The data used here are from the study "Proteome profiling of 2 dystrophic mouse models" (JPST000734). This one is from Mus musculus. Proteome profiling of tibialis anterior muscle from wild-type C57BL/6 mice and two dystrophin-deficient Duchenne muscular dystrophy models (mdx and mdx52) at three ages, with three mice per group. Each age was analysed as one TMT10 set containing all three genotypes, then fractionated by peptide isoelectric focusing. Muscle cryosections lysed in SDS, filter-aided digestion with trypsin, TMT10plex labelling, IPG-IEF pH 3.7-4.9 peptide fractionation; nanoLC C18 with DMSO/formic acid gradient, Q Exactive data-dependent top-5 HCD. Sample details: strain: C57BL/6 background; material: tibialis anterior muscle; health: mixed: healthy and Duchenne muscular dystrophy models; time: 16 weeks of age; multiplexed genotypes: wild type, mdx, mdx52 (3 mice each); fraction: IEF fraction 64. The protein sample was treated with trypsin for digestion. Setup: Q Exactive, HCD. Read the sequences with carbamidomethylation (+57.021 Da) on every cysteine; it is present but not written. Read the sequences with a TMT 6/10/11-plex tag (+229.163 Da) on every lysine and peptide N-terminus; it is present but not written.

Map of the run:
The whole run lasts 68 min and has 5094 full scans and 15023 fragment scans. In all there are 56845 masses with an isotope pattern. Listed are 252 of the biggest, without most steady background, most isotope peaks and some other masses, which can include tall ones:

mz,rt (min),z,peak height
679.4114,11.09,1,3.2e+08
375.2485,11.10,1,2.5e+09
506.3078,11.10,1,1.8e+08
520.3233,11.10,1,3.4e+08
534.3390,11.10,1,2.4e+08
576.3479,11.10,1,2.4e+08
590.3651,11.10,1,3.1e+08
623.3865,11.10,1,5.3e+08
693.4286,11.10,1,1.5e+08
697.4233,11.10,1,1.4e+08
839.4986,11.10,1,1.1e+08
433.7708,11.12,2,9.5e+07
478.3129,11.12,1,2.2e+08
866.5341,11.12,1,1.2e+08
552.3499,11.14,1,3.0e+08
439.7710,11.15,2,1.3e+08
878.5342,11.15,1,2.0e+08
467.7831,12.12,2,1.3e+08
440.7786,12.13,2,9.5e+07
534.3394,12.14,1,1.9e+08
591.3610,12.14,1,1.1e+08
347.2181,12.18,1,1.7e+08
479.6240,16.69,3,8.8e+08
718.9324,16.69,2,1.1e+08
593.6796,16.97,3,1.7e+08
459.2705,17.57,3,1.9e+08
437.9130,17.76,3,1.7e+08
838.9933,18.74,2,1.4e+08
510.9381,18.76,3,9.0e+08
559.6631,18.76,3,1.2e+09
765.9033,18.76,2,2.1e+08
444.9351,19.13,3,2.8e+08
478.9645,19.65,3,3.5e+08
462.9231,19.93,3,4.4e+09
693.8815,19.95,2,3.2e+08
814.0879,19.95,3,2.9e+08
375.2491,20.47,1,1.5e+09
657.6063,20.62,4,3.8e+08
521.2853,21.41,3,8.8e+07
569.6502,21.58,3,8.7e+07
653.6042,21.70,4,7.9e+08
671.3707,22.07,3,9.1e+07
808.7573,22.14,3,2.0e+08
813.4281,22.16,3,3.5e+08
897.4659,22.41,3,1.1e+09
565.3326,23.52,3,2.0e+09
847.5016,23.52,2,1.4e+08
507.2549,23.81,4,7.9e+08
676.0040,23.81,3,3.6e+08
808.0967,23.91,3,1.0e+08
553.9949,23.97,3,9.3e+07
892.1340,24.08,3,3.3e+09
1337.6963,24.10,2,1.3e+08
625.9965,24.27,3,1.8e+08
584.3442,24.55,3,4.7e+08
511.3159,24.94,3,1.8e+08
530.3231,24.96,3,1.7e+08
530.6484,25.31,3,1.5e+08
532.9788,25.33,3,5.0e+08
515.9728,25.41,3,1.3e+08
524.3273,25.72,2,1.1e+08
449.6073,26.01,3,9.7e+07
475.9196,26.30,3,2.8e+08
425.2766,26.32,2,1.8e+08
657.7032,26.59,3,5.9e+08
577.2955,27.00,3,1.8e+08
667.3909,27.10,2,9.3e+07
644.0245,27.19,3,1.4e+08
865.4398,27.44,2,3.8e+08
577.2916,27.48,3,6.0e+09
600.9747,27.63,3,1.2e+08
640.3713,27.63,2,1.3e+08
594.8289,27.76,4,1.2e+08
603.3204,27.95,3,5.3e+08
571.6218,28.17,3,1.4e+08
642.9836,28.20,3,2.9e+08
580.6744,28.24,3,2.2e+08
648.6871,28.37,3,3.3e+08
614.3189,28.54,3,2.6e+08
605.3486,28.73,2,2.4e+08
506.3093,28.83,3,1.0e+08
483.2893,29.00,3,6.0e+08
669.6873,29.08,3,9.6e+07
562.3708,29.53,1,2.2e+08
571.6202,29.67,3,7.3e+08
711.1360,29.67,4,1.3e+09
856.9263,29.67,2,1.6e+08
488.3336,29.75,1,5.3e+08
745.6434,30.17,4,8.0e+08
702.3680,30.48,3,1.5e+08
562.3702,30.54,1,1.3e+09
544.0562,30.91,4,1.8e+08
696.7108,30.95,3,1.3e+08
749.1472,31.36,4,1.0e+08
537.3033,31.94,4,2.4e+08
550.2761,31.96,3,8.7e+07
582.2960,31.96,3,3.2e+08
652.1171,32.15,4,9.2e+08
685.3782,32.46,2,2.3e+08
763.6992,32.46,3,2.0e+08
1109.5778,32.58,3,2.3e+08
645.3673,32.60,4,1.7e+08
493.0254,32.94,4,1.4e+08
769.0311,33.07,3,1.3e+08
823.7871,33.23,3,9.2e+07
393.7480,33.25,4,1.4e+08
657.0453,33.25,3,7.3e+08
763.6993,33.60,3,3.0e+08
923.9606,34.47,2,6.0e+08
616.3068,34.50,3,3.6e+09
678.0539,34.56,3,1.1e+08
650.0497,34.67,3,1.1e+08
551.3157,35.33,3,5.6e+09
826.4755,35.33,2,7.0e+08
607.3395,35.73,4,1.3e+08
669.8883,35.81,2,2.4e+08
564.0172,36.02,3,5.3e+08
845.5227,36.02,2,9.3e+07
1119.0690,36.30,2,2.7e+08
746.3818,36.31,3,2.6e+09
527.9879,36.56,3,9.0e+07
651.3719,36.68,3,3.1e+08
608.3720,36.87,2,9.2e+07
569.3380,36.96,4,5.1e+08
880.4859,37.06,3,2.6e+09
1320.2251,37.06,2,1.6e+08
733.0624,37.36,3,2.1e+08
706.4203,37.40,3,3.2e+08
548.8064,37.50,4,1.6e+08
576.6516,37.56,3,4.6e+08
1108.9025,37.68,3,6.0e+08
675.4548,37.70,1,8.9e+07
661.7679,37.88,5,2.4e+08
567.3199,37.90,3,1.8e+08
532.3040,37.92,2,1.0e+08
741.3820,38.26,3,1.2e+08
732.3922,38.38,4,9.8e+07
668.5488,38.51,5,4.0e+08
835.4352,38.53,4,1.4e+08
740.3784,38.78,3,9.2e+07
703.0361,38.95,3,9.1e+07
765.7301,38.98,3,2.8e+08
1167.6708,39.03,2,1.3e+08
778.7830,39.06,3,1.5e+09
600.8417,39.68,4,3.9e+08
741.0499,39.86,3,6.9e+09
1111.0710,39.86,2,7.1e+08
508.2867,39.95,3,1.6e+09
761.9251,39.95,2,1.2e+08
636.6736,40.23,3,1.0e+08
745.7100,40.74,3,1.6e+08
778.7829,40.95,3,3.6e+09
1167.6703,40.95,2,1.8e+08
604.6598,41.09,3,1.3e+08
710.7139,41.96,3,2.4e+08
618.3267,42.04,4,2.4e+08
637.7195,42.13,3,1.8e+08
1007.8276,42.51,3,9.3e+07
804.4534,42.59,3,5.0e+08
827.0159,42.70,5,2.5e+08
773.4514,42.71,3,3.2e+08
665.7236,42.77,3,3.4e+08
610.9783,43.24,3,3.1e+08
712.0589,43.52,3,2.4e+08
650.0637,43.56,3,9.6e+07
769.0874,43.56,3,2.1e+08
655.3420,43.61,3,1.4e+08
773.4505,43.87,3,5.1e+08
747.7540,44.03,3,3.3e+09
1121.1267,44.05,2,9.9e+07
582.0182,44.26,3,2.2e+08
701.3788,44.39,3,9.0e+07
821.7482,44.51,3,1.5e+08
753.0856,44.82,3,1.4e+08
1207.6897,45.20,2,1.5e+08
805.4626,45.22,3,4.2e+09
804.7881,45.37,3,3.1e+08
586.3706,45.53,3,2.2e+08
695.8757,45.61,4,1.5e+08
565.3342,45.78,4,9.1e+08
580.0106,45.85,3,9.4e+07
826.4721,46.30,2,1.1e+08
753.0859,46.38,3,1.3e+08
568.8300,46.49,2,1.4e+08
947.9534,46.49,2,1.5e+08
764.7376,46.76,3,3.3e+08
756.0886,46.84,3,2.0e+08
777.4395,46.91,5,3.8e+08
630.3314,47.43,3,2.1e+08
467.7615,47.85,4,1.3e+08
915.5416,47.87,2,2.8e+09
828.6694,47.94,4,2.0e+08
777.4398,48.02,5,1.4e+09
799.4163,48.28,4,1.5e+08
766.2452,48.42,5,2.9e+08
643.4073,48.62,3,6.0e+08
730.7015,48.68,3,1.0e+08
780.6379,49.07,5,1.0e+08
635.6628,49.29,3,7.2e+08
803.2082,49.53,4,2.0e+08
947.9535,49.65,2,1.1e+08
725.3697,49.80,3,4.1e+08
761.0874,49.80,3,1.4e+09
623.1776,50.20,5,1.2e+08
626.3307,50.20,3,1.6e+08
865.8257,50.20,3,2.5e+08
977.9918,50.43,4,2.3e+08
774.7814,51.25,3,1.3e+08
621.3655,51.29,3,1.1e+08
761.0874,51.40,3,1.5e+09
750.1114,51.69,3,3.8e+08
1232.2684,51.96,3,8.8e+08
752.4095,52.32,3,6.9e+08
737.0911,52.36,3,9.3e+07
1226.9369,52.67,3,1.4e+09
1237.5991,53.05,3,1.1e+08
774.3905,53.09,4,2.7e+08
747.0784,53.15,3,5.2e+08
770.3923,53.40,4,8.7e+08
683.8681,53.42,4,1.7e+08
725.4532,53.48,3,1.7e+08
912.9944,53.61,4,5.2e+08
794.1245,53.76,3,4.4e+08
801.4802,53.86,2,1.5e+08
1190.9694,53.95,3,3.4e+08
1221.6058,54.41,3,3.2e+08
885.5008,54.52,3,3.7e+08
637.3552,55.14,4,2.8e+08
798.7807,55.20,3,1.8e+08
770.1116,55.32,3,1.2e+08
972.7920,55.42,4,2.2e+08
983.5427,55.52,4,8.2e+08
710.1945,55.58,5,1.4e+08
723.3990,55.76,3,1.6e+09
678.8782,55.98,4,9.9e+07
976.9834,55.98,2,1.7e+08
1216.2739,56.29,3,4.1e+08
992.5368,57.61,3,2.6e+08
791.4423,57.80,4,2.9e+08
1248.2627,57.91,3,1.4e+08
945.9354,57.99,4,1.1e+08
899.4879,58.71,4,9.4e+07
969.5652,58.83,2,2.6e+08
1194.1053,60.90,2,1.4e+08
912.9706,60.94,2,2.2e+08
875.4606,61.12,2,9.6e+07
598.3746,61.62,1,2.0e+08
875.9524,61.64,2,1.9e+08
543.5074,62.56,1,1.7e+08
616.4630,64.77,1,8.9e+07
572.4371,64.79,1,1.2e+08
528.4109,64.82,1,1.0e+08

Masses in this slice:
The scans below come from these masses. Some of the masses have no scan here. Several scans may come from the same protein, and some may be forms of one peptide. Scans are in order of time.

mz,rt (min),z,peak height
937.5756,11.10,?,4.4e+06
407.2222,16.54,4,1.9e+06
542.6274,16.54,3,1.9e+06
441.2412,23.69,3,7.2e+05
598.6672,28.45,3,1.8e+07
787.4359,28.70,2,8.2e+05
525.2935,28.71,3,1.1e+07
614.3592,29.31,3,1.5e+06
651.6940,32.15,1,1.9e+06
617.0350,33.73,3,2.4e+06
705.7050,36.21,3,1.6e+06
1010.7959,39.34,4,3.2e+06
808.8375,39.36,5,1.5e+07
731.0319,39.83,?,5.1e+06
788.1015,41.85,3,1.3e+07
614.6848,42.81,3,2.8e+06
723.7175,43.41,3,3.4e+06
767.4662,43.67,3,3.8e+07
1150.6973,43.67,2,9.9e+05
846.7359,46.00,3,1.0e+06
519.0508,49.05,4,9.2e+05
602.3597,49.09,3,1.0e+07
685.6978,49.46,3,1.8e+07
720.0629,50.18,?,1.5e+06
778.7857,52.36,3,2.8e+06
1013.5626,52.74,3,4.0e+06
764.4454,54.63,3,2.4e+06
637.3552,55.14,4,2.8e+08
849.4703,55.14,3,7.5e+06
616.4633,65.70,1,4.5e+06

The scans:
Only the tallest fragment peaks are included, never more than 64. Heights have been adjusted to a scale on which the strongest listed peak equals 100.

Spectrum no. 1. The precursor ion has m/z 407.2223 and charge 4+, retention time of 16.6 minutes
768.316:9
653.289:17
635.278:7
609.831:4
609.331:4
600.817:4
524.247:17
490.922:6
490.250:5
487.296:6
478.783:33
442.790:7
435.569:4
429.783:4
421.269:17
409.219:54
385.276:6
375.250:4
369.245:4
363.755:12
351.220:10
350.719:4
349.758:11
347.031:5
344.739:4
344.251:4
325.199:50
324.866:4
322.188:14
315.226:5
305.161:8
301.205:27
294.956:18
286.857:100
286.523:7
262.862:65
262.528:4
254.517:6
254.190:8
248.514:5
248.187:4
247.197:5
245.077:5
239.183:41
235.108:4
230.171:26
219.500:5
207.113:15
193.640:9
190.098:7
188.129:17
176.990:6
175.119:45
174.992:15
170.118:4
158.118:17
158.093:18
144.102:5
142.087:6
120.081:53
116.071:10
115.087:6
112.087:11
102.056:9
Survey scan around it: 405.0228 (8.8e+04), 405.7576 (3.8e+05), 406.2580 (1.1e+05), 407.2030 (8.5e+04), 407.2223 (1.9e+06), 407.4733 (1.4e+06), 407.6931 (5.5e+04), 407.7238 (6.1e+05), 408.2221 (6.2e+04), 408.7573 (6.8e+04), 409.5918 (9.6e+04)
Possible sequences:
* RKDDEDSFR	0.99
Marked peaks:
ion	m/z
imm(E)	102.056
imm(R-NH3)	112.087
imm(F)	120.081
y(1)-NH3	158.093
y(1)	175.119
b(1) 2+	193.640
int(SF-CO)	207.113
intact tag	230.171
int(SF)	235.108
int(DE)	245.077
b(2) 3+	248.514
b(3) 3+	286.857
y(2)-NH3	305.161
y(2)	322.188
b(4) 3+	325.199
b(2)-NH3 2+	363.755
y(3)	409.219
b(3)-NH3 2+	421.269
b(3) 2+	429.783
b(7) 3+	435.569
b(4)-NH3 2+	478.783
b(4) 2+	487.296
y(4)	524.247
b(6)-NH3 2+	600.817
b(6) 2+	609.331
b(6) 2+ 13C	609.831
y(5)-H2O	635.278
y(5)	653.289
y(6)	768.316

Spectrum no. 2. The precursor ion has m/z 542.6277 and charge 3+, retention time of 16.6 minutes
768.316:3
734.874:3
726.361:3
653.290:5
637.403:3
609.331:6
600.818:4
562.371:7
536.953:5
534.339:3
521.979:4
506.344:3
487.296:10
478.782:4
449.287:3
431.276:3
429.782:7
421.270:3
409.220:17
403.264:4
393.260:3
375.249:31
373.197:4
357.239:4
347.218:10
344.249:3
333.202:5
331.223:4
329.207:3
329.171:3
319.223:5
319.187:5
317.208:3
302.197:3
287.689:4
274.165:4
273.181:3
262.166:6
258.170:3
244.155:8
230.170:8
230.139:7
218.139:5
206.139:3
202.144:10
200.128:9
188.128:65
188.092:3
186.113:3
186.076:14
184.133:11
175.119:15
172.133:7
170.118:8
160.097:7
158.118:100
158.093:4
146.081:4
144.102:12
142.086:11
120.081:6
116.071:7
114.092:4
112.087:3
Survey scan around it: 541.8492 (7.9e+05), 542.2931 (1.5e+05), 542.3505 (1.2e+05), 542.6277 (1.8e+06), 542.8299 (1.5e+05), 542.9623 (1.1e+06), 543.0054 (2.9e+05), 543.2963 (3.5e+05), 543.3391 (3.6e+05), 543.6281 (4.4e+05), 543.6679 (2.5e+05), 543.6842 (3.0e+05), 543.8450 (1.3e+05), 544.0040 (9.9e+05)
The same neutral mass as scan 1, in a different charge state and at about the same time. The peaks in common include scan 1's b(3) 2+, b(4) 2+, b(6) 2+, y(1), y(3), y(5) and y(6).
Possible sequences:
* RKDDEDSFR	0.90
Marked peaks:
ion	m/z
imm(R-NH3)	112.087
imm(F)	120.081
y(1)-NH3	158.093
y(1)	175.119
intact tag	230.170
y(3)	409.220
b(3)-NH3 2+	421.270
b(3) 2+	429.782
b(4)-NH3 2+	478.782
b(4) 2+	487.296
prec-NH3 3+	536.953
b(6)-NH3 2+	600.818
b(6) 2+	609.331
y(5)	653.290
y(6)	768.316

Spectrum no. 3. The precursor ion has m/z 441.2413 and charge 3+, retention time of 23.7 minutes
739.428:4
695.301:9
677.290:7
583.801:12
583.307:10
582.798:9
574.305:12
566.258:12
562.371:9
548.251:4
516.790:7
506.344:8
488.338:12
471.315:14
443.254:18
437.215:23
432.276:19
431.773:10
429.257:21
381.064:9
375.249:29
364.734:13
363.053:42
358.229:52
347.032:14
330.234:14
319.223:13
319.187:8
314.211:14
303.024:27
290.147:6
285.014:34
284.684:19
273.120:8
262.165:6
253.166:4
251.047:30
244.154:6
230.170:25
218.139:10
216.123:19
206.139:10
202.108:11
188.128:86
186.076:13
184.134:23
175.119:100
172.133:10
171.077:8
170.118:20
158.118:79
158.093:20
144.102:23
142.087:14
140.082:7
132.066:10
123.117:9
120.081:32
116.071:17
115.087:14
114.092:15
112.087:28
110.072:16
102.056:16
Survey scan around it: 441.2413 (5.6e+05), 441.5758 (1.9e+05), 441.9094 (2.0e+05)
Possible sequences:
* QLREEFDR	0.99
Marked peaks:
ion	m/z
imm(E)	102.056
imm(R-NH3)	112.087
imm(F)	120.081
y(1)-NH3	158.093
y(1)	175.119
intact tag	230.170
y(2)-NH3	273.120
y(2)	290.147
b(3) 2+	314.211
a(1)	330.234
b(1)	358.229
y(3)	437.215
b(5) 2+	443.254
b(2)	471.315
b(6) 2+	516.790
y(4)-H2O	548.251
y(4)	566.258
b(7) 2+	574.305
y(5)-H2O	677.290
y(5)	695.301
b(4)-NH3	739.428

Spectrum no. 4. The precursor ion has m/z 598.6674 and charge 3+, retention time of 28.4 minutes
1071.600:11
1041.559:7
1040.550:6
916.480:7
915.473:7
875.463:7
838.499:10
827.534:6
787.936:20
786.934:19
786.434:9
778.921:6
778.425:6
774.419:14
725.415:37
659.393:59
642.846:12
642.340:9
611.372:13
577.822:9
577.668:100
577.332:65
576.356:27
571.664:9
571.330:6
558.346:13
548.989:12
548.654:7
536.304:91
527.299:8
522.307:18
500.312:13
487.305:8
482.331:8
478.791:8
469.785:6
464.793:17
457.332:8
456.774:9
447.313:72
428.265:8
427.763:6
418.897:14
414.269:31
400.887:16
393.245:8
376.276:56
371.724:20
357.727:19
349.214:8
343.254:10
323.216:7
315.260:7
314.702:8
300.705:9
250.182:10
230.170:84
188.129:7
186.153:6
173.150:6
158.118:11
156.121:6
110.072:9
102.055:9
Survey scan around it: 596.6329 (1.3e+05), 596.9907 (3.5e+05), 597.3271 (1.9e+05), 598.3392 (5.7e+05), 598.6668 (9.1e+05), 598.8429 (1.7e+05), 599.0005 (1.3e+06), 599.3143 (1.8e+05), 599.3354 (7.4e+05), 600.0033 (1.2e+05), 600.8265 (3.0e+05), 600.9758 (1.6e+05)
Possible sequences:
* LRENLTDM(+15.99)EAK	0.99
Marked peaks:
ion	m/z
imm(E)	102.055
intact tag	230.170
b(2) 2+	250.182
b(3) 2+	314.702
a(1)	315.260
b(1)	343.254
b(4) 2+	371.724
y(1)	376.276
b(5) 2+	428.265
y(2)	447.313
b(6)-H2O 2+	469.785
b(6) 2+	478.791
b(2)-NH3	482.331
b(7)-H2O 2+	527.299
b(7) 2+	536.304
y(3)-H2O	558.346
y(3)	576.356
prec-CH4SO 3+	577.332
prec-CH4SO 3+ 13C	577.668
b(3)-NH3	611.372
y(4)-CH4SO	659.393
b(4)-NH3	725.415
y(5)-CH4SO	774.419
b(5)-NH3	838.499
y(6)-CH4SO	875.463
b(7)	1071.600

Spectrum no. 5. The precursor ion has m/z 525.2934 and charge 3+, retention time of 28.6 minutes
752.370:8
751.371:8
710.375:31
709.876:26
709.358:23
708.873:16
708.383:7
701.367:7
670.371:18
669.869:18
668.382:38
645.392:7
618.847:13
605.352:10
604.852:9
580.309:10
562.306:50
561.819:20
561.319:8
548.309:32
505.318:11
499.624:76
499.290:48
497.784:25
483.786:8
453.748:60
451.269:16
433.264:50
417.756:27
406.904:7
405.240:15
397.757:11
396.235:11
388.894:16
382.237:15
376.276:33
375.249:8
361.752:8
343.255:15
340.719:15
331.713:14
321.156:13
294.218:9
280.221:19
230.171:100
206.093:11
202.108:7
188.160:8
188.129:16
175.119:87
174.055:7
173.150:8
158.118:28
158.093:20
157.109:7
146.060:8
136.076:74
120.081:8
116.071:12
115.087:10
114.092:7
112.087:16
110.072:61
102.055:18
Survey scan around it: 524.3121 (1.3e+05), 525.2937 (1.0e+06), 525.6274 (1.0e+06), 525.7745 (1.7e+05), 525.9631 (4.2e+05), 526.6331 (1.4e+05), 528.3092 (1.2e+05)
Possible sequences:
* KYDQ(+0.98)ELYR	0.99
Marked peaks:
ion	m/z
imm(E)	102.055
imm(R-NH3)	112.087
imm(Y)	136.076
y(1)-H2O	157.109
y(1)-NH3	158.093
y(1)	175.119
intact tag	230.171
b(1) 2+	294.218
y(2)-NH3	321.156
b(3) 2+	433.264
y(3)	451.269
b(4) 2+	497.784
b(5) 2+	562.306
y(4)	580.309
b(6) 2+	618.847
y(5)	709.358

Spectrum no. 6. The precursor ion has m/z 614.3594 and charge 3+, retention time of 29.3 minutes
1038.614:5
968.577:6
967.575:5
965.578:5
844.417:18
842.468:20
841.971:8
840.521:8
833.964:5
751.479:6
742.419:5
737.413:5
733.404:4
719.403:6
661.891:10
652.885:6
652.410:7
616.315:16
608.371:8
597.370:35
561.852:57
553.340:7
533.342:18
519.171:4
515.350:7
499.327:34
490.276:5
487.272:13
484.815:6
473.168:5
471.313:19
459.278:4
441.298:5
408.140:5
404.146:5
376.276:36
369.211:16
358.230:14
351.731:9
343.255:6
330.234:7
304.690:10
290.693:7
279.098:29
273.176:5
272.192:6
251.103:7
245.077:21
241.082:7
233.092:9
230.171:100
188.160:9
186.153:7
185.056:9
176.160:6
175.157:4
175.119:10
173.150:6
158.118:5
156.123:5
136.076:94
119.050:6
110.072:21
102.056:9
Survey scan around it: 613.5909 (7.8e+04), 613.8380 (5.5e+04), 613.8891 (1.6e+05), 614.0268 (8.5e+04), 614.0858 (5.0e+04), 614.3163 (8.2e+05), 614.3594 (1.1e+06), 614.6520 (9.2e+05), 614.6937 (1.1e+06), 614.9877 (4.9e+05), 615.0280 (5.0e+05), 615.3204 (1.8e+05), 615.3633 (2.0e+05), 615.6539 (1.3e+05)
Possible sequences:
* QEEIDTYKK	0.98
Marked peaks:
ion	m/z
imm(E)	102.056
imm(Y)	136.076
intact tag	230.171
a(1)	330.234
b(1)	358.230
y(1)	376.276
a(2)	459.278
b(2)	487.272
y(4) 2+	499.327
b(3)	616.315
b(8) 2+	733.404
y(8) 2+	742.419

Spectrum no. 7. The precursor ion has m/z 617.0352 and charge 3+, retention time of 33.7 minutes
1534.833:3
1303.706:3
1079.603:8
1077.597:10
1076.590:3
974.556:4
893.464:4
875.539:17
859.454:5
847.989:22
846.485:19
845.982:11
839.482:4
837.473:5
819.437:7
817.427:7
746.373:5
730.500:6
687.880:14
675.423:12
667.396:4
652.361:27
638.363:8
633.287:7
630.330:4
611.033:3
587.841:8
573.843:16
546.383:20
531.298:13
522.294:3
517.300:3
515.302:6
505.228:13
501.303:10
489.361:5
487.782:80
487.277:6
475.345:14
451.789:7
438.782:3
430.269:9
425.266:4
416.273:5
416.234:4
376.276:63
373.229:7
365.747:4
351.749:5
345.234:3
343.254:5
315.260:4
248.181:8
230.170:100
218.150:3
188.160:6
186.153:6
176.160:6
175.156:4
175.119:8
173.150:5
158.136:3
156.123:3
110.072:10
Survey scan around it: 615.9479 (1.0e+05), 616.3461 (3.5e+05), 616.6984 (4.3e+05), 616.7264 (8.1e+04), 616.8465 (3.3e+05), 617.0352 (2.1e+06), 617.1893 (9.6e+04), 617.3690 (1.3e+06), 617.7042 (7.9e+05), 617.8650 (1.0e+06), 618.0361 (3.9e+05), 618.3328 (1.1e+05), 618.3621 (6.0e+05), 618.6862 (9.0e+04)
Possible sequences:
* E(+14.02)KEDSLEAVK	0.90
Marked peaks:
ion	m/z
intact tag	230.170
a(1)	345.234
b(2) 2+	365.747
b(1)	373.229
y(1)	376.276
b(3) 2+	430.269
y(2)	475.345
y(7)-NH3 2+	487.277
b(4) 2+	487.782
b(5)-H2O 2+	522.294
b(5) 2+	531.298
y(3)	546.383
b(6) 2+	587.841
prec-H2O 3+	611.033
b(7) 2+	652.361
y(4)	675.423
b(8) 2+	687.880
y(6)	875.539
b(4)	974.556
b(7)	1303.706

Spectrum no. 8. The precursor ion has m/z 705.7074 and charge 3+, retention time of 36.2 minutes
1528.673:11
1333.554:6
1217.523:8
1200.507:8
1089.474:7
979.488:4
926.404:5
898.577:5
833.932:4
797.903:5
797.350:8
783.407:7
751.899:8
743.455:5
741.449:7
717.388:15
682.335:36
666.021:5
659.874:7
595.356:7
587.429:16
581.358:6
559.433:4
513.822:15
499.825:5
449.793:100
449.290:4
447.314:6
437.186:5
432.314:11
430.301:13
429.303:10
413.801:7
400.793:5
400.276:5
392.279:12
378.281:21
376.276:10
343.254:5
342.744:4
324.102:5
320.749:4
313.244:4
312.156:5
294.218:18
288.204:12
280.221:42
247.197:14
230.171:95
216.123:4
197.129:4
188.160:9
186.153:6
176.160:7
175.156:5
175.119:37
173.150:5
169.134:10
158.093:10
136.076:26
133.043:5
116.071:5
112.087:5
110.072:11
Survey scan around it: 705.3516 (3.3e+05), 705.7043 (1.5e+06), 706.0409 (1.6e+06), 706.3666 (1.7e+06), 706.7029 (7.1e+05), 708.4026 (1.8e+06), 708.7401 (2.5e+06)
Possible sequences:
* KPVDQYEDCYLAR	0.98
Marked peaks:
ion	m/z
imm(R-NH3)	112.087
imm(C(cam))	133.043
imm(Y)	136.076
y(1)-NH3	158.093
int(PV-CO)	169.134
y(1)	175.119
int(PV)	197.129
intact tag	230.171
b(1) 2+	294.218
int(PVD)	312.156
int(CY)	324.102
b(2) 2+	342.744
b(3) 2+	392.279
int(CYL)	437.186
b(4) 2+	449.793
b(5) 2+	513.822
a(1)	559.433
b(1)	587.429
b(6) 2+	595.356
b(7) 2+	659.874
y(5)	682.335
b(8) 2+	717.388
b(4)	898.577
y(7)	926.404
y(8)	1089.474
y(9)-NH3	1200.507
y(9)	1217.523
y(12)	1528.673

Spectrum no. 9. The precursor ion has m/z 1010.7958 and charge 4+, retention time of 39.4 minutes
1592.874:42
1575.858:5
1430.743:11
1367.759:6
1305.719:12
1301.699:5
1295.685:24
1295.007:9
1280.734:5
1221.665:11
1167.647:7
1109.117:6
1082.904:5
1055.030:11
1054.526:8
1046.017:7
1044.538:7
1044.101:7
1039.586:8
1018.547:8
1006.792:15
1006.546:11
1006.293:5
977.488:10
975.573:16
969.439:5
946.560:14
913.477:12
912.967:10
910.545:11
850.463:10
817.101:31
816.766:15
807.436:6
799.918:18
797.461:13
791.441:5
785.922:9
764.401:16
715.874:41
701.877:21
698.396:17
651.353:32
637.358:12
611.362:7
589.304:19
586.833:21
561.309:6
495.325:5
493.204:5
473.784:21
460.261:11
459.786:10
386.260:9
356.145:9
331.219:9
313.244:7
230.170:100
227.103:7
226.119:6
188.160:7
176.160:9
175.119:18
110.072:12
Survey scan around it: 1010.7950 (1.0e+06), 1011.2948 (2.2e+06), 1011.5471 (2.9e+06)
Possible sequences:
* TEEKPEEEPAPEEHKPQSLQELVSHTVVR	0.99
Marked peaks:
ion	m/z
imm(H)	110.072
y(1)	175.119
int(PQ)	226.119
int(PE)	227.103
intact tag	230.170
b(1)	331.219
int(PEE)	356.145
b(2)	460.261
b(4) 2+	473.784
int(PEEH)	493.204
int(HK)	495.325
a(3)	561.309
b(6) 2+	586.833
b(3)	589.304
y(5)	611.362
b(7) 2+	651.353
y(6)	698.396
b(8) 2+	715.874
b(9) 2+	764.401
y(7)	797.461
b(10) 2+	799.918
b(15) 3+	816.766
b(15) 3+ 13C	817.101
int(PEEHK)	850.463
y(8)	910.545
b(12) 2+	912.967
b(12) 2+ 13C	913.477
b(4)	946.560
y(15) 2+	975.573
b(13) 2+	977.488
prec-H2O 4+	1006.293
prec-NH3 4+	1006.546
prec-NH3 4+ 13C	1006.792
y(9)	1039.586
y(16) 2+	1044.101
b(14) 2+	1046.017
y(10)	1167.647
y(19) 2+	1221.665
y(11)	1280.734
b(7)	1301.699
y(21) 2+	1305.719
y(12)	1367.759
b(8)	1430.743
y(14)-NH3	1575.858
y(14)	1592.874

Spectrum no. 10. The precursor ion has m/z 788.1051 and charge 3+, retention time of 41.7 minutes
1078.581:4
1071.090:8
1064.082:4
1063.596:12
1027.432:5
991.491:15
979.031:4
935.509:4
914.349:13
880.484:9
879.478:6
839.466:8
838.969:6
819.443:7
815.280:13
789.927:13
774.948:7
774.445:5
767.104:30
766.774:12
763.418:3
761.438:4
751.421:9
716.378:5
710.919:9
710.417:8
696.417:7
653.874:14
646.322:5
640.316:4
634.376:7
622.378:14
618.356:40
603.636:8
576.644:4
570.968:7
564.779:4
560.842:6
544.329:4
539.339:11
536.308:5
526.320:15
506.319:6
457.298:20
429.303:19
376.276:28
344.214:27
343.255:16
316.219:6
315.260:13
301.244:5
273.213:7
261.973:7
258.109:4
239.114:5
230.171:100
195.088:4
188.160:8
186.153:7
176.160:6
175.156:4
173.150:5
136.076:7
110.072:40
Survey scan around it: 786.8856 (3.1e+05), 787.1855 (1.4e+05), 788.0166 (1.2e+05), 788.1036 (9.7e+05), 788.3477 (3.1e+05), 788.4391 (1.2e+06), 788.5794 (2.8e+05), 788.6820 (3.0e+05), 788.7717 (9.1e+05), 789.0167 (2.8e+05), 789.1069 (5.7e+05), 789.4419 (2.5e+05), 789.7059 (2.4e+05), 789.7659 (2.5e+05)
Possible sequences:
* LYQEKDALQEM(+15.99)YK	0.99
Marked peaks:
ion	m/z
imm(Y)	136.076
intact tag	230.171
a(1)	315.260
b(1)	343.255
y(1)	376.276
b(2)	506.319
y(2)	539.339
int(KDA)	544.329
b(5) 2+	560.842
b(6) 2+	618.356
y(3)-CH4SO	622.378
b(3)	634.376
b(7) 2+	653.874
b(8) 2+	710.417
b(8) 2+ 13C	710.919
y(4)-CH4SO	751.421
b(4)	763.418
prec-CH4SO 3+	766.774
prec-CH4SO 3+ 13C	767.104
b(9) 2+	774.445
b(9) 2+ 13C	774.948
b(10) 2+	838.969
b(10) 2+ 13C	839.466
y(5)-CH4SO	879.478
y(7)-CH4SO	1063.596

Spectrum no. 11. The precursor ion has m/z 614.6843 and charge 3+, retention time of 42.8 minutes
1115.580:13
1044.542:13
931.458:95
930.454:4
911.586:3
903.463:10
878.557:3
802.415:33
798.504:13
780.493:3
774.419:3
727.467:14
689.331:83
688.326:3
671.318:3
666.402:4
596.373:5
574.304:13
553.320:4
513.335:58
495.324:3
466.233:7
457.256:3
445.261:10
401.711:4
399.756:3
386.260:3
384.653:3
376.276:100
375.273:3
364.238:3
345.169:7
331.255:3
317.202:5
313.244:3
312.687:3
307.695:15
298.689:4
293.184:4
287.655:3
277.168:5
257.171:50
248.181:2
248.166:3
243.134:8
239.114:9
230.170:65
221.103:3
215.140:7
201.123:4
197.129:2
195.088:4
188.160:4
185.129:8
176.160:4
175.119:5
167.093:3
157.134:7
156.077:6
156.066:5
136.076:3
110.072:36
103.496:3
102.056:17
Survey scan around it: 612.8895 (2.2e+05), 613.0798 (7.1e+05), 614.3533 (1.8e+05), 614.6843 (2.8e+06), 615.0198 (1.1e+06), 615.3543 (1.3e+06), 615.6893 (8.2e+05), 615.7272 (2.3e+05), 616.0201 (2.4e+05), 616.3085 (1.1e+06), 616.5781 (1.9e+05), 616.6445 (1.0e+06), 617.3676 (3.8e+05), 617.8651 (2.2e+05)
Possible sequences:
* SQEDLEIALTHK	0.99
Marked peaks:
ion	m/z
imm(E)	102.056
imm(H)	110.072
int(IA-CO)	157.134
int(IA)	185.129
int(LT-H2O)	197.129
int(LT)	215.140
int(TH-H2O)	221.103
intact tag	230.170
int(TH)	239.114
int(LE)	243.134
y(2) 2+	257.171
y(3)-H2O 2+	298.689
y(3) 2+	307.695
b(1)	317.202
y(4) 2+	364.238
y(1)	376.276
y(5) 2+	399.756
b(2)	445.261
y(2)-H2O	495.324
y(2)	513.335
b(3)	574.304
y(3)-H2O	596.373
b(4)-H2O	671.318
b(4)	689.331
y(4)	727.467
a(5)	774.419
y(5)-H2O	780.493
y(5)	798.504
b(5)	802.415
a(6)	903.463
y(6)	911.586
b(6)	931.458
b(7)	1044.542
b(8)	1115.580

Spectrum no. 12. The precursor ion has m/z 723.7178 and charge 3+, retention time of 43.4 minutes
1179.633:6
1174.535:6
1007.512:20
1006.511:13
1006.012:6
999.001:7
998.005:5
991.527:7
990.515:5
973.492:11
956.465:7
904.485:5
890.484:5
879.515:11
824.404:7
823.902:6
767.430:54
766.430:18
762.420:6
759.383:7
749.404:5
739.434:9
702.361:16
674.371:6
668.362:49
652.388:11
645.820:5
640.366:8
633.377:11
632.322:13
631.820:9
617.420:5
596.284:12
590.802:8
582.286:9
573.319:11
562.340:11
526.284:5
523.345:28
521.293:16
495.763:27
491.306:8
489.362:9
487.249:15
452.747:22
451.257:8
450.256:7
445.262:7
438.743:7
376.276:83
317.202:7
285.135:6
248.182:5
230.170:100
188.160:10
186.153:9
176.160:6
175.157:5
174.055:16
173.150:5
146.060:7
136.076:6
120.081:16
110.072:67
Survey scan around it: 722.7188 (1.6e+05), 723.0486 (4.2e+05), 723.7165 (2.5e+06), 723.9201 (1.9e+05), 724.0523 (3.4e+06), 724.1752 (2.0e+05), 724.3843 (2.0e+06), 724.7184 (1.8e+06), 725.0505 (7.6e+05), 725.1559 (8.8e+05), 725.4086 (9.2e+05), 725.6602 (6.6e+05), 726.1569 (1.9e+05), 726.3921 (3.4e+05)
Possible sequences:
* SQQERDW(+31.99)VLNEFK	0.90
Marked peaks:
ion	m/z
imm(F)	120.081
intact tag	230.170
b(1)	317.202
y(1)	376.276
b(2)	445.262
b(6) 2+	487.249
y(2)	523.345
b(3)	573.319
b(7) 2+	596.284
b(8) 2+	645.820
y(3)	652.388
a(4)	674.371
b(4)	702.361
y(4)-NH3	749.404
b(10) 2+	759.383
y(4)	766.430
b(11) 2+	823.902
b(11) 2+ 13C	824.404
y(5)	879.515
b(6)-NH3	956.465
b(6)	973.492
b(7)-NH3	1174.535
y(7)-NH3	1179.633

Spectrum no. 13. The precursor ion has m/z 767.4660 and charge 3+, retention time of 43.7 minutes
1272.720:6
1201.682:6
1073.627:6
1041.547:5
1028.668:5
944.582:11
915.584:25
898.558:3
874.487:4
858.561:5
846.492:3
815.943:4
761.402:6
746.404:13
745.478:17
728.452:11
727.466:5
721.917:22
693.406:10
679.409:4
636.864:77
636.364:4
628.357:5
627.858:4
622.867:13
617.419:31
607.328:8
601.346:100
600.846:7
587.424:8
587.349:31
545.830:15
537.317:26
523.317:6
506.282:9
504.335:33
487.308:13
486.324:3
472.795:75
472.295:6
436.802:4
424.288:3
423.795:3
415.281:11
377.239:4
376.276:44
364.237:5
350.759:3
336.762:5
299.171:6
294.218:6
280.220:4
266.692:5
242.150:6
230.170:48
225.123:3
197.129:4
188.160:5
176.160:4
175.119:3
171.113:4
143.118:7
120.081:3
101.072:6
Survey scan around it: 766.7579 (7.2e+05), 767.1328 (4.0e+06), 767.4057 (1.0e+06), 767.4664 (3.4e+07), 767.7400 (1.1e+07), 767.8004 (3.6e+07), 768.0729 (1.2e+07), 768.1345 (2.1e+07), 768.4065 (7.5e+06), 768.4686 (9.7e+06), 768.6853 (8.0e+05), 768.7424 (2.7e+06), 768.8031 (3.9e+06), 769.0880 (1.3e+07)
Possible sequences:
* KIEDEQAIGIQLQK	0.99
Marked peaks:
ion	m/z
imm(Q)	101.072
int(IG-CO)	143.118
int(IG)	171.113
intact tag	230.170
int(IQ)	242.150
b(1) 2+	294.218
int(GIQ)	299.171
b(2) 2+	350.759
y(1)	376.276
b(3) 2+	415.281
b(4) 2+	472.795
y(2)-H2O	486.324
y(2)-NH3	487.308
y(2)	504.335
b(5) 2+	537.317
b(1)	587.424
b(6) 2+	601.346
y(3)	617.419
b(7)-H2O 2+	627.858
b(7)-NH3 2+	628.357
b(7) 2+	636.864
b(8) 2+	693.406
b(9) 2+	721.917
y(4)-H2O	727.466
y(4)-NH3	728.452
y(4)	745.478
y(5)	858.561
y(6)-NH3	898.558
y(6)	915.584
b(4)	944.582
y(7)	1028.668
b(5)	1073.627
b(6)	1201.682
b(7)	1272.720

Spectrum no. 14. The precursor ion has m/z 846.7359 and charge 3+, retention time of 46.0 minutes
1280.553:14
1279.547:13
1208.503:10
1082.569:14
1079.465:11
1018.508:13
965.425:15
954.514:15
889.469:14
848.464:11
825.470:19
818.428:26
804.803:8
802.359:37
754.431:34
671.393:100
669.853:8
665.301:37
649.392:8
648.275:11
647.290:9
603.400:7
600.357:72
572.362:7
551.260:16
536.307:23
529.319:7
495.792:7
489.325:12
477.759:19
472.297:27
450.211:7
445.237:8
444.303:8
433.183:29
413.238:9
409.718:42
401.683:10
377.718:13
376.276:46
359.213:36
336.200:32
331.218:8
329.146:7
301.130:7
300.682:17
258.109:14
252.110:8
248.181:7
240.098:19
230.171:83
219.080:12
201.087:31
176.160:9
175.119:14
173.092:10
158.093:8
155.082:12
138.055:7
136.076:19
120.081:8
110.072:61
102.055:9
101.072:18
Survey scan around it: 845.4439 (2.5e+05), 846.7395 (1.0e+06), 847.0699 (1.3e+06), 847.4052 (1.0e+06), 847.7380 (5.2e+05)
Possible sequences:
* ELQAM(+15.99)AEQLAENYHNTW(+31.99)GR	0.90
Marked peaks:
ion	m/z
imm(Q)	101.072
imm(E)	102.055
imm(H)	110.072
imm(Y)	136.076
y(1)-NH3	158.093
int(AE-CO)	173.092
y(1)	175.119
int(AE)	201.087
int(AM(+15.99))	219.080
intact tag	230.171
int(EQ-H2O)	240.098
int(HN)	252.110
int(EQ)	258.109
int(YH)	301.130
int(AEQ)	329.146
a(1)	331.218
b(1)	359.213
y(6) 2+	401.683
y(3)-NH3	433.183
a(2)	444.303
y(3)	450.211
b(2)	472.297
y(4)	551.260
a(3)	572.362
b(3)	600.357
y(5)-H2O	647.290
y(5)-NH3	648.275
y(5)	665.301
b(4)	671.393
b(5)-CH4SO	754.431
y(6)	802.359
b(5)	818.428
b(6)-CH4SO	825.470
b(6)	889.469
b(7)-CH4SO	954.514
y(7)	965.425
b(7)	1018.508
y(8)	1079.465
b(8)-CH4SO	1082.569
y(9)	1208.503
y(10)	1279.547
y(10) 13C	1280.553

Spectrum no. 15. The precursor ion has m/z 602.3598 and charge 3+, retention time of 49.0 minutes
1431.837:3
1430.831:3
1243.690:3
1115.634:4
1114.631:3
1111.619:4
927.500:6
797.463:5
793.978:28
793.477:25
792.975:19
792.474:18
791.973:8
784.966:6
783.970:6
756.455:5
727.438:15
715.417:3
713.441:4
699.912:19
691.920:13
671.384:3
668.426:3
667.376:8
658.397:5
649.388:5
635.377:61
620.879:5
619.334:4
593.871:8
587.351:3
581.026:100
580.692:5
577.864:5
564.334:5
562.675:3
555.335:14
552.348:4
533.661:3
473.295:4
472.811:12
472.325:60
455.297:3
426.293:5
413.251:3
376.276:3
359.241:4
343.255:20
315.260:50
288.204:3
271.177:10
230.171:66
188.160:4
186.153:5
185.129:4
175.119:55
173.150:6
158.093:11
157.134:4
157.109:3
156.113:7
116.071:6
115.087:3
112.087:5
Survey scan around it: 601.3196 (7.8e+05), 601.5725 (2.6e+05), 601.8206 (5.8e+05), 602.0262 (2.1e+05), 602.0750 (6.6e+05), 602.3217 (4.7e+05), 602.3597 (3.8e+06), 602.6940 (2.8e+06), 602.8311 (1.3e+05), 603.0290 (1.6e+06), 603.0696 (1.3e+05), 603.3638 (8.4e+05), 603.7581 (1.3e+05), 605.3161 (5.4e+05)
Possible sequences:
* IM(+15.99)ELEKDLALR	0.99
Marked peaks:
ion	m/z
imm(R-NH3)	112.087
y(1)-H2O	157.109
y(1)-NH3	158.093
y(1)	175.119
intact tag	230.171
y(2)-NH3	271.177
y(2)	288.204
a(1)	315.260
b(1)	343.255
y(3)	359.241
b(2)-CH4SO	426.293
y(4)-NH3	455.297
y(4)	472.325
y(6) 2+	472.811
b(3)-CH4SO	555.335
prec-CH4SO 3+	581.026
y(5)	587.351
y(8) 2+	593.871
b(3)	619.334
y(9)-H2O 2+	649.388
y(9) 2+	658.397
b(7) 2+	667.376
int(LEKD)	715.417
b(5)-CH4SO	797.463

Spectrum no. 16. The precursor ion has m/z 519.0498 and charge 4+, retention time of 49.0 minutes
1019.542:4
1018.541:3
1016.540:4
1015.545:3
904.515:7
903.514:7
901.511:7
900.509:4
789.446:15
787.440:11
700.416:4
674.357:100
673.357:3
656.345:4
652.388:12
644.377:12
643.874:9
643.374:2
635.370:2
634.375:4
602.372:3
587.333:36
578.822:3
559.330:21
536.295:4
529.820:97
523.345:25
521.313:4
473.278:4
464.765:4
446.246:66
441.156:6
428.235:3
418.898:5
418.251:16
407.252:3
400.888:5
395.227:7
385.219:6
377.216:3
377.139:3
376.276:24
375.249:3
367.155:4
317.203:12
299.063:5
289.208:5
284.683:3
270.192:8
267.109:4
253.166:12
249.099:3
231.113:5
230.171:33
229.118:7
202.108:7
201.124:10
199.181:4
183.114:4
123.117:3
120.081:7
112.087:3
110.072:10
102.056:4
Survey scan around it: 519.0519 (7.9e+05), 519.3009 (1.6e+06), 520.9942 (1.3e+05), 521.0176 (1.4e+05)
Possible sequences:
* SEIDLLDIRHEFK	0.99
Marked peaks:
ion	m/z
imm(E)	102.056
imm(H)	110.072
imm(R-NH3)	112.087
imm(F)	120.081
int(ID-CO)	201.124
int(ID)	229.118
intact tag	230.171
int(HE-H2O)	249.099
int(HE)	267.109
int(IR)	270.192
a(1)	289.208
b(1)	317.203
y(1)	376.276
int(DIR)	385.219
y(4) 2+	395.227
int(IRH)	407.252
a(2)	418.251
b(2)-H2O	428.235
b(2)	446.246
y(5)-NH3 2+	464.765
y(5) 2+	473.278
y(2)	523.345
y(6) 2+	529.820
int(IRHE)	536.295
b(3)	559.330
y(7)-NH3 2+	578.822
y(7) 2+	587.333
y(3)-H2O	634.375
y(8) 2+	643.874
y(8) 2+ 13C	644.377
y(3)	652.388
b(4)-H2O	656.345
b(4)	674.357
y(9) 2+	700.416
b(5)	787.440
y(4)	789.446
b(7)	1015.545
b(7) 13C	1016.540

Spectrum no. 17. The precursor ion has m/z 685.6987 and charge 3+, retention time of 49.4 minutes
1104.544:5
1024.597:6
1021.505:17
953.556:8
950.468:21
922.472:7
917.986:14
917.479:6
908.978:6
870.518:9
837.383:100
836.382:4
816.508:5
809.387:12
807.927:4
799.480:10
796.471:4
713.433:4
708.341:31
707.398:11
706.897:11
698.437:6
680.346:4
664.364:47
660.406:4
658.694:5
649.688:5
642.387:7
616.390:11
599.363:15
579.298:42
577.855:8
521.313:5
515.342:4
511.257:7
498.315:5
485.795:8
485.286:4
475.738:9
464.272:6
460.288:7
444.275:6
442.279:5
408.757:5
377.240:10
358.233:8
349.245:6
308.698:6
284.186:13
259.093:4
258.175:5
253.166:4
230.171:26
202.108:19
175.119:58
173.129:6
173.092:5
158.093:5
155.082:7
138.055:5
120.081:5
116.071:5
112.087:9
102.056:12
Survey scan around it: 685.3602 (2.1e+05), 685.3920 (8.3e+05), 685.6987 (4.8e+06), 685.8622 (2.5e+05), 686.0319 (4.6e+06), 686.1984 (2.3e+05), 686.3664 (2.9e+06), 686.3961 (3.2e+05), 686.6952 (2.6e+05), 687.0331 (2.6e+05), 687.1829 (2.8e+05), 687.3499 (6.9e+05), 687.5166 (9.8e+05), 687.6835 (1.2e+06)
Possible sequences:
* FSN(+0.98)EEIAM(+15.99)ATVTALRR	0.99
Marked peaks:
ion	m/z
imm(E)	102.056
imm(R-NH3)	112.087
imm(F)	120.081
int(AT-H2O)	155.082
y(1)-NH3	158.093
int(AT)	173.092
y(1)	175.119
intact tag	230.171
y(4) 2+	258.175
int(EE)	259.093
y(5) 2+	308.698
a(1)	349.245
y(6) 2+	358.233
b(1)	377.240
y(7) 2+	408.757
int(TALR)	442.279
y(8) 2+	444.275
b(2)	464.272
y(4)-NH3	498.315
y(4)	515.342
b(3)	579.298
y(5)-NH3	599.363
y(5)	616.390
prec-CH4SO 3+	664.364
a(4)	680.346
y(6)-NH3	698.437
b(4)	708.341
y(7)-NH3	799.480
a(5)	809.387
y(7)	816.508
b(5)	837.383
y(8)-NH3	870.518
a(6)	922.472
b(6)	950.468
b(7)	1021.505
b(8)-CH4SO	1104.544

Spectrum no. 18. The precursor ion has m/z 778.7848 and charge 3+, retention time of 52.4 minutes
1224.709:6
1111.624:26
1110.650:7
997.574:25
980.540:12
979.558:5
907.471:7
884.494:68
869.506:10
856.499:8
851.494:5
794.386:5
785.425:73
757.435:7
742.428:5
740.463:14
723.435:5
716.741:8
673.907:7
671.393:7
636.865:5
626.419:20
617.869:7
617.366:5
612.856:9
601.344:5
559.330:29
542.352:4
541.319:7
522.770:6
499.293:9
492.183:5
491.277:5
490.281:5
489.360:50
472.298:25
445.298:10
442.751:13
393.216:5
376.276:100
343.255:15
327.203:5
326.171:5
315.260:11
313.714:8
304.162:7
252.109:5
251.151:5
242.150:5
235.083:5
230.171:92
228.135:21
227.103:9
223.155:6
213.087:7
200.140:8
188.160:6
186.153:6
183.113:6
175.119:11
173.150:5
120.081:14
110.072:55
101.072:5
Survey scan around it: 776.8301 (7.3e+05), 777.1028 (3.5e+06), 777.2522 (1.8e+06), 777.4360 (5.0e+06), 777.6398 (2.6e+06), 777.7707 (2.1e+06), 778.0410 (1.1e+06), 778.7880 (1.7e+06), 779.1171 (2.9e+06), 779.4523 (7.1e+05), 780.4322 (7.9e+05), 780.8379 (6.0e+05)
Possible sequences:
* IESPEVLNIIQENHIK	0.99
Marked peaks:
ion	m/z
imm(Q)	101.072
imm(H)	110.072
int(LN-CO)	200.140
int(HI-CO)	223.155
int(PE)	227.103
int(LN)	228.135
intact tag	230.171
int(IQ)	242.150
int(HI)	251.151
int(NH)	252.109
y(3) 2+	313.714
a(1)	315.260
int(PEV)	326.171
int(VLN)	327.203
b(1)	343.255
y(1)	376.276
b(2)	472.298
y(2)	489.360
y(6)-H2O 2+	490.281
b(3)-H2O	541.319
b(3)	559.330
y(3)	626.419
y(4)-NH3	723.435
y(4)	740.463
a(5)	757.435
b(5)	785.425
y(5)-H2O	851.494
a(6)	856.499
y(5)	869.506
b(6)	884.494
y(6)-NH3	980.540
b(7)	997.574
y(7)	1110.650
b(8)	1111.624
b(9)	1224.709

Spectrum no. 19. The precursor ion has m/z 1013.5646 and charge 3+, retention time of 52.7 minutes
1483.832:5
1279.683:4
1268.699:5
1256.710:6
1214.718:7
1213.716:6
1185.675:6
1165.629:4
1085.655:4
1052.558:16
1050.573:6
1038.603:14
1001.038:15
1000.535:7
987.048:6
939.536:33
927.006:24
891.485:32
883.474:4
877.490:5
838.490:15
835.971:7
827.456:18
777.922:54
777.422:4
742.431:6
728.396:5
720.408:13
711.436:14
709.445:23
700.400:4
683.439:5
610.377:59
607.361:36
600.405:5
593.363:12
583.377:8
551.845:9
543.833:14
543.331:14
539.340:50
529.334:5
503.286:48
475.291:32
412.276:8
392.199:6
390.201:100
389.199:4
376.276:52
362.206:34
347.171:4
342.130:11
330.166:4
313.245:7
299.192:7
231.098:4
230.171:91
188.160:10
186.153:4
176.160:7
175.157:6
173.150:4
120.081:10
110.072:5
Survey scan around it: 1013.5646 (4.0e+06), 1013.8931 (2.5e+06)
Possible sequences:
* CIPQKQPEDVQAFVTEVAYK at M+1	0.99
Marked peaks:
ion	m/z
imm(F)	120.081
intact tag	230.171
int(TE)	231.098
int(VTE)	330.166
int(PED)	342.130
int(QAF)	347.171
a(1)	362.206
y(1)	376.276
b(1)	390.201
a(2)	475.291
b(2)	503.286
y(2)	539.340
b(5) 2+	543.331
b(5) 2+ 13C	543.833
int(PQK)	583.377
b(6) 2+	607.361
y(3)	610.377
a(4)	700.400
y(4)	709.445
int(PQKQ)	711.436
b(8) 2+	720.408
b(4)	728.396
b(9) 2+	777.922
b(10) 2+	827.456
y(5)	838.490
b(11) 2+	891.485
b(12) 2+	927.006
y(6)	939.536
b(13) 2+	1000.535
b(13) 2+ 13C	1001.038
y(7)	1038.603
b(5)	1085.655
y(8)	1185.675
b(6)	1213.716
b(6) 13C	1214.718
y(9)	1256.710
y(11)	1483.832

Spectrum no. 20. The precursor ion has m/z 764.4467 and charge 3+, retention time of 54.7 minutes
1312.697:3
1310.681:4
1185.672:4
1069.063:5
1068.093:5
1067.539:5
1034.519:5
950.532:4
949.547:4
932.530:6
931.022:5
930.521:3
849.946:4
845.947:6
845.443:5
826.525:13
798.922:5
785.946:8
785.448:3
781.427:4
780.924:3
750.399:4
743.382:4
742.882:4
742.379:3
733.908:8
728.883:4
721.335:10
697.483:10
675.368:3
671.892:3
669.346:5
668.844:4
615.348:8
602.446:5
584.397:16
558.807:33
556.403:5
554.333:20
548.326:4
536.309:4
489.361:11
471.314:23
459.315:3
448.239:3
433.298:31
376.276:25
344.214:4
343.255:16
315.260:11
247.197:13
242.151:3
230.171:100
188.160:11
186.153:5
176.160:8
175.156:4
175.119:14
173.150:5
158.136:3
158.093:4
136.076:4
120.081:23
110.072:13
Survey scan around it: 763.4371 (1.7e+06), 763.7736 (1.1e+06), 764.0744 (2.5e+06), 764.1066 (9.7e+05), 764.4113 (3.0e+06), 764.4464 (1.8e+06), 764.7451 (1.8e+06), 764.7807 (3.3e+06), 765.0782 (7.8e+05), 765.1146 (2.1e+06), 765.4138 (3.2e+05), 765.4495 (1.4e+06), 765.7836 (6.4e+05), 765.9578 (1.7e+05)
Possible sequences:
* NNGKEDLIW(+31.99)EILK	0.90
Marked peaks:
ion	m/z
intact tag	230.171
b(1)	344.214
y(1)	376.276
y(2)	489.361
b(6) 2+	558.807
y(3)	602.446
b(7) 2+	615.348
b(8) 2+	671.892
b(9) 2+	780.924
b(9) 2+ 13C	781.427
b(10) 2+	845.443
b(10) 2+ 13C	845.947
y(5)-NH3	932.530
y(5)	949.547

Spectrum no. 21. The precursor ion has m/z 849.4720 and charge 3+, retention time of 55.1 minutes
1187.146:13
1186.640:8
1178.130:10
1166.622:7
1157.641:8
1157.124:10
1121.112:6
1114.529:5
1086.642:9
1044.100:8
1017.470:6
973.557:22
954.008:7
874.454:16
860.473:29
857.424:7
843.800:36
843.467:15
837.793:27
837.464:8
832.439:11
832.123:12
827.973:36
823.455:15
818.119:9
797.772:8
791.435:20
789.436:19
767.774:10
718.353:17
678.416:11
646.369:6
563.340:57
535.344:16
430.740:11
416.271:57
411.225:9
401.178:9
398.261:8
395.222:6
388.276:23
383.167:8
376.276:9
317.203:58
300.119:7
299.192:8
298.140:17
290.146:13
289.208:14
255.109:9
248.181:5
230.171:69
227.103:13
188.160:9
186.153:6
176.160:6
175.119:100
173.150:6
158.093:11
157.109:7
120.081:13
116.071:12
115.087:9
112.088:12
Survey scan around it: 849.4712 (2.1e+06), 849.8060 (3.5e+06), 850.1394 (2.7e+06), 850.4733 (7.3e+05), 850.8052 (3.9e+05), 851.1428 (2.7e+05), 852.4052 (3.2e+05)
Possible sequences:
* SVFPEAIIIRPSDIFGREDR	0.99
Marked peaks:
ion	m/z
imm(R-NH3)	112.088
imm(F)	120.081
y(1)-H2O	157.109
y(1)-NH3	158.093
y(1)	175.119
int(PE)	227.103
intact tag	230.171
a(1)	289.208
y(2)	290.146
int(PEA)	298.140
int(PSD)	300.119
b(1)	317.203
a(2)	388.276
b(2)-H2O	398.261
y(3)-H2O	401.178
int(PEAI)	411.225
b(2)	416.271
a(3)	535.344
b(3)	563.340
b(10) 2+	678.416
b(5)	789.436
b(13) 2+	827.973
prec-H2O 3+	843.467
prec-NH3 3+	843.800
b(6)	860.473
y(7)-H2O	874.454
b(7)	973.557
b(8)	1086.642
b(19)-NH3 2+	1178.130
b(19) 2+	1186.640
b(19) 2+ 13C	1187.146

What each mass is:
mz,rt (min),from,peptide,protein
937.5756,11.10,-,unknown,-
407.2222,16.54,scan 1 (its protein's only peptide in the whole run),RKDDEDSFR,Xrn2 (rests on one peptide)
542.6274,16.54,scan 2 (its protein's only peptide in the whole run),RKDDEDSFR,Xrn2 (rests on one peptide)
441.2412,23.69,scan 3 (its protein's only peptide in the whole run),QLREEFDR,Arhgap6 (rests on one peptide)
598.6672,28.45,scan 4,LRENLTDM(+15.99)EAK,Clip1
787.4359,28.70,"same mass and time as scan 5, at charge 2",KYDQ(+0.98)ELYR,Ryr1
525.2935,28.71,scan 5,KYDQ(+0.98)ELYR,Ryr1
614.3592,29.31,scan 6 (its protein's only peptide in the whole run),QEEIDTYKK,Erc1 (rests on one peptide)
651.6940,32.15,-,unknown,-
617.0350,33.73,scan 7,E(+14.02)KEDSLEAVK,Clip1
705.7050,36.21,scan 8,KPVDQYEDCYLAR,Tf
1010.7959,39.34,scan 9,TEEKPEEEPAPEEHKPQSLQELVSHTVVR,Ryr1
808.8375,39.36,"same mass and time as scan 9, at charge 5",TEEKPEEEPAPEEHKPQSLQELVSHTVVR,Ryr1
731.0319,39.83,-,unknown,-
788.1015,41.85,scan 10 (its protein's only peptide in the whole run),LYQEKDALQEM(+15.99)YK,Agpat3 (rests on one peptide)
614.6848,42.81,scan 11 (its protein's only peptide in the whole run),SQEDLEIALTHK,Mia3 (rests on one peptide)
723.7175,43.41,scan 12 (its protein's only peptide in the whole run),SQQERDW(+31.99)VLNEFK,Ddx5 (rests on one peptide)
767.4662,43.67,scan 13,KIEDEQAIGIQLQK,Myh2
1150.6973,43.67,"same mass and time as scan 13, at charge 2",KIEDEQAIGIQLQK,Myh2
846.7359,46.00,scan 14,ELQAM(+15.99)AEQLAENYHNTW(+31.99)GR,Ryr1
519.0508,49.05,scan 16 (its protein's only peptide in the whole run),SEIDLLDIRHEFK,Anxa3 (rests on one peptide)
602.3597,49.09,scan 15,IM(+15.99)ELEKDLALR,Clip1
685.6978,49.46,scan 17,FSN(+0.98)EEIAM(+15.99)ATVTALRR,Aldoa
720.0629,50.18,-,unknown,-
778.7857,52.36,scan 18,IESPEVLNIIQENHIK,Ryr1
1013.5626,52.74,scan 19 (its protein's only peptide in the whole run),CIPQKQPEDVQAFVTEVAYK at M+1,Gnpat (rests on one peptide)
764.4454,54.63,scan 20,NNGKEDLIW(+31.99)EILK,Tf
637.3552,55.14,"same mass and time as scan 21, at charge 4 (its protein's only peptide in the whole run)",SVFPEAIIIRPSDIFGREDR,Ndufa9 (rests on one peptide)
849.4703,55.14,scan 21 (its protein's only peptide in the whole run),SVFPEAIIIRPSDIFGREDR,Ndufa9 (rests on one peptide)
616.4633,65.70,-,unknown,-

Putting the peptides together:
- Scans 4, 7 and 15: 3 peptides of CAP-Gly domain-containing linker protein 1 (Clip1, Q922J3). These scans cover residues 465-475, 658-667 and 851-861 of its 1391 residues.
- Scans 5, 9, 14 and 18: 4 peptides of Ryanodine receptor 1 (Ryr1, E9PZQ0). These scans cover residues 570-585, 2077-2105, 2691-2698 and 2871-2889 of its 5035 residues.
- Scans 8 and 20: 2 peptides of Serotransferrin (Tf, Q921I1). These scans cover residues 252-264 and 275-287 of its 697 residues.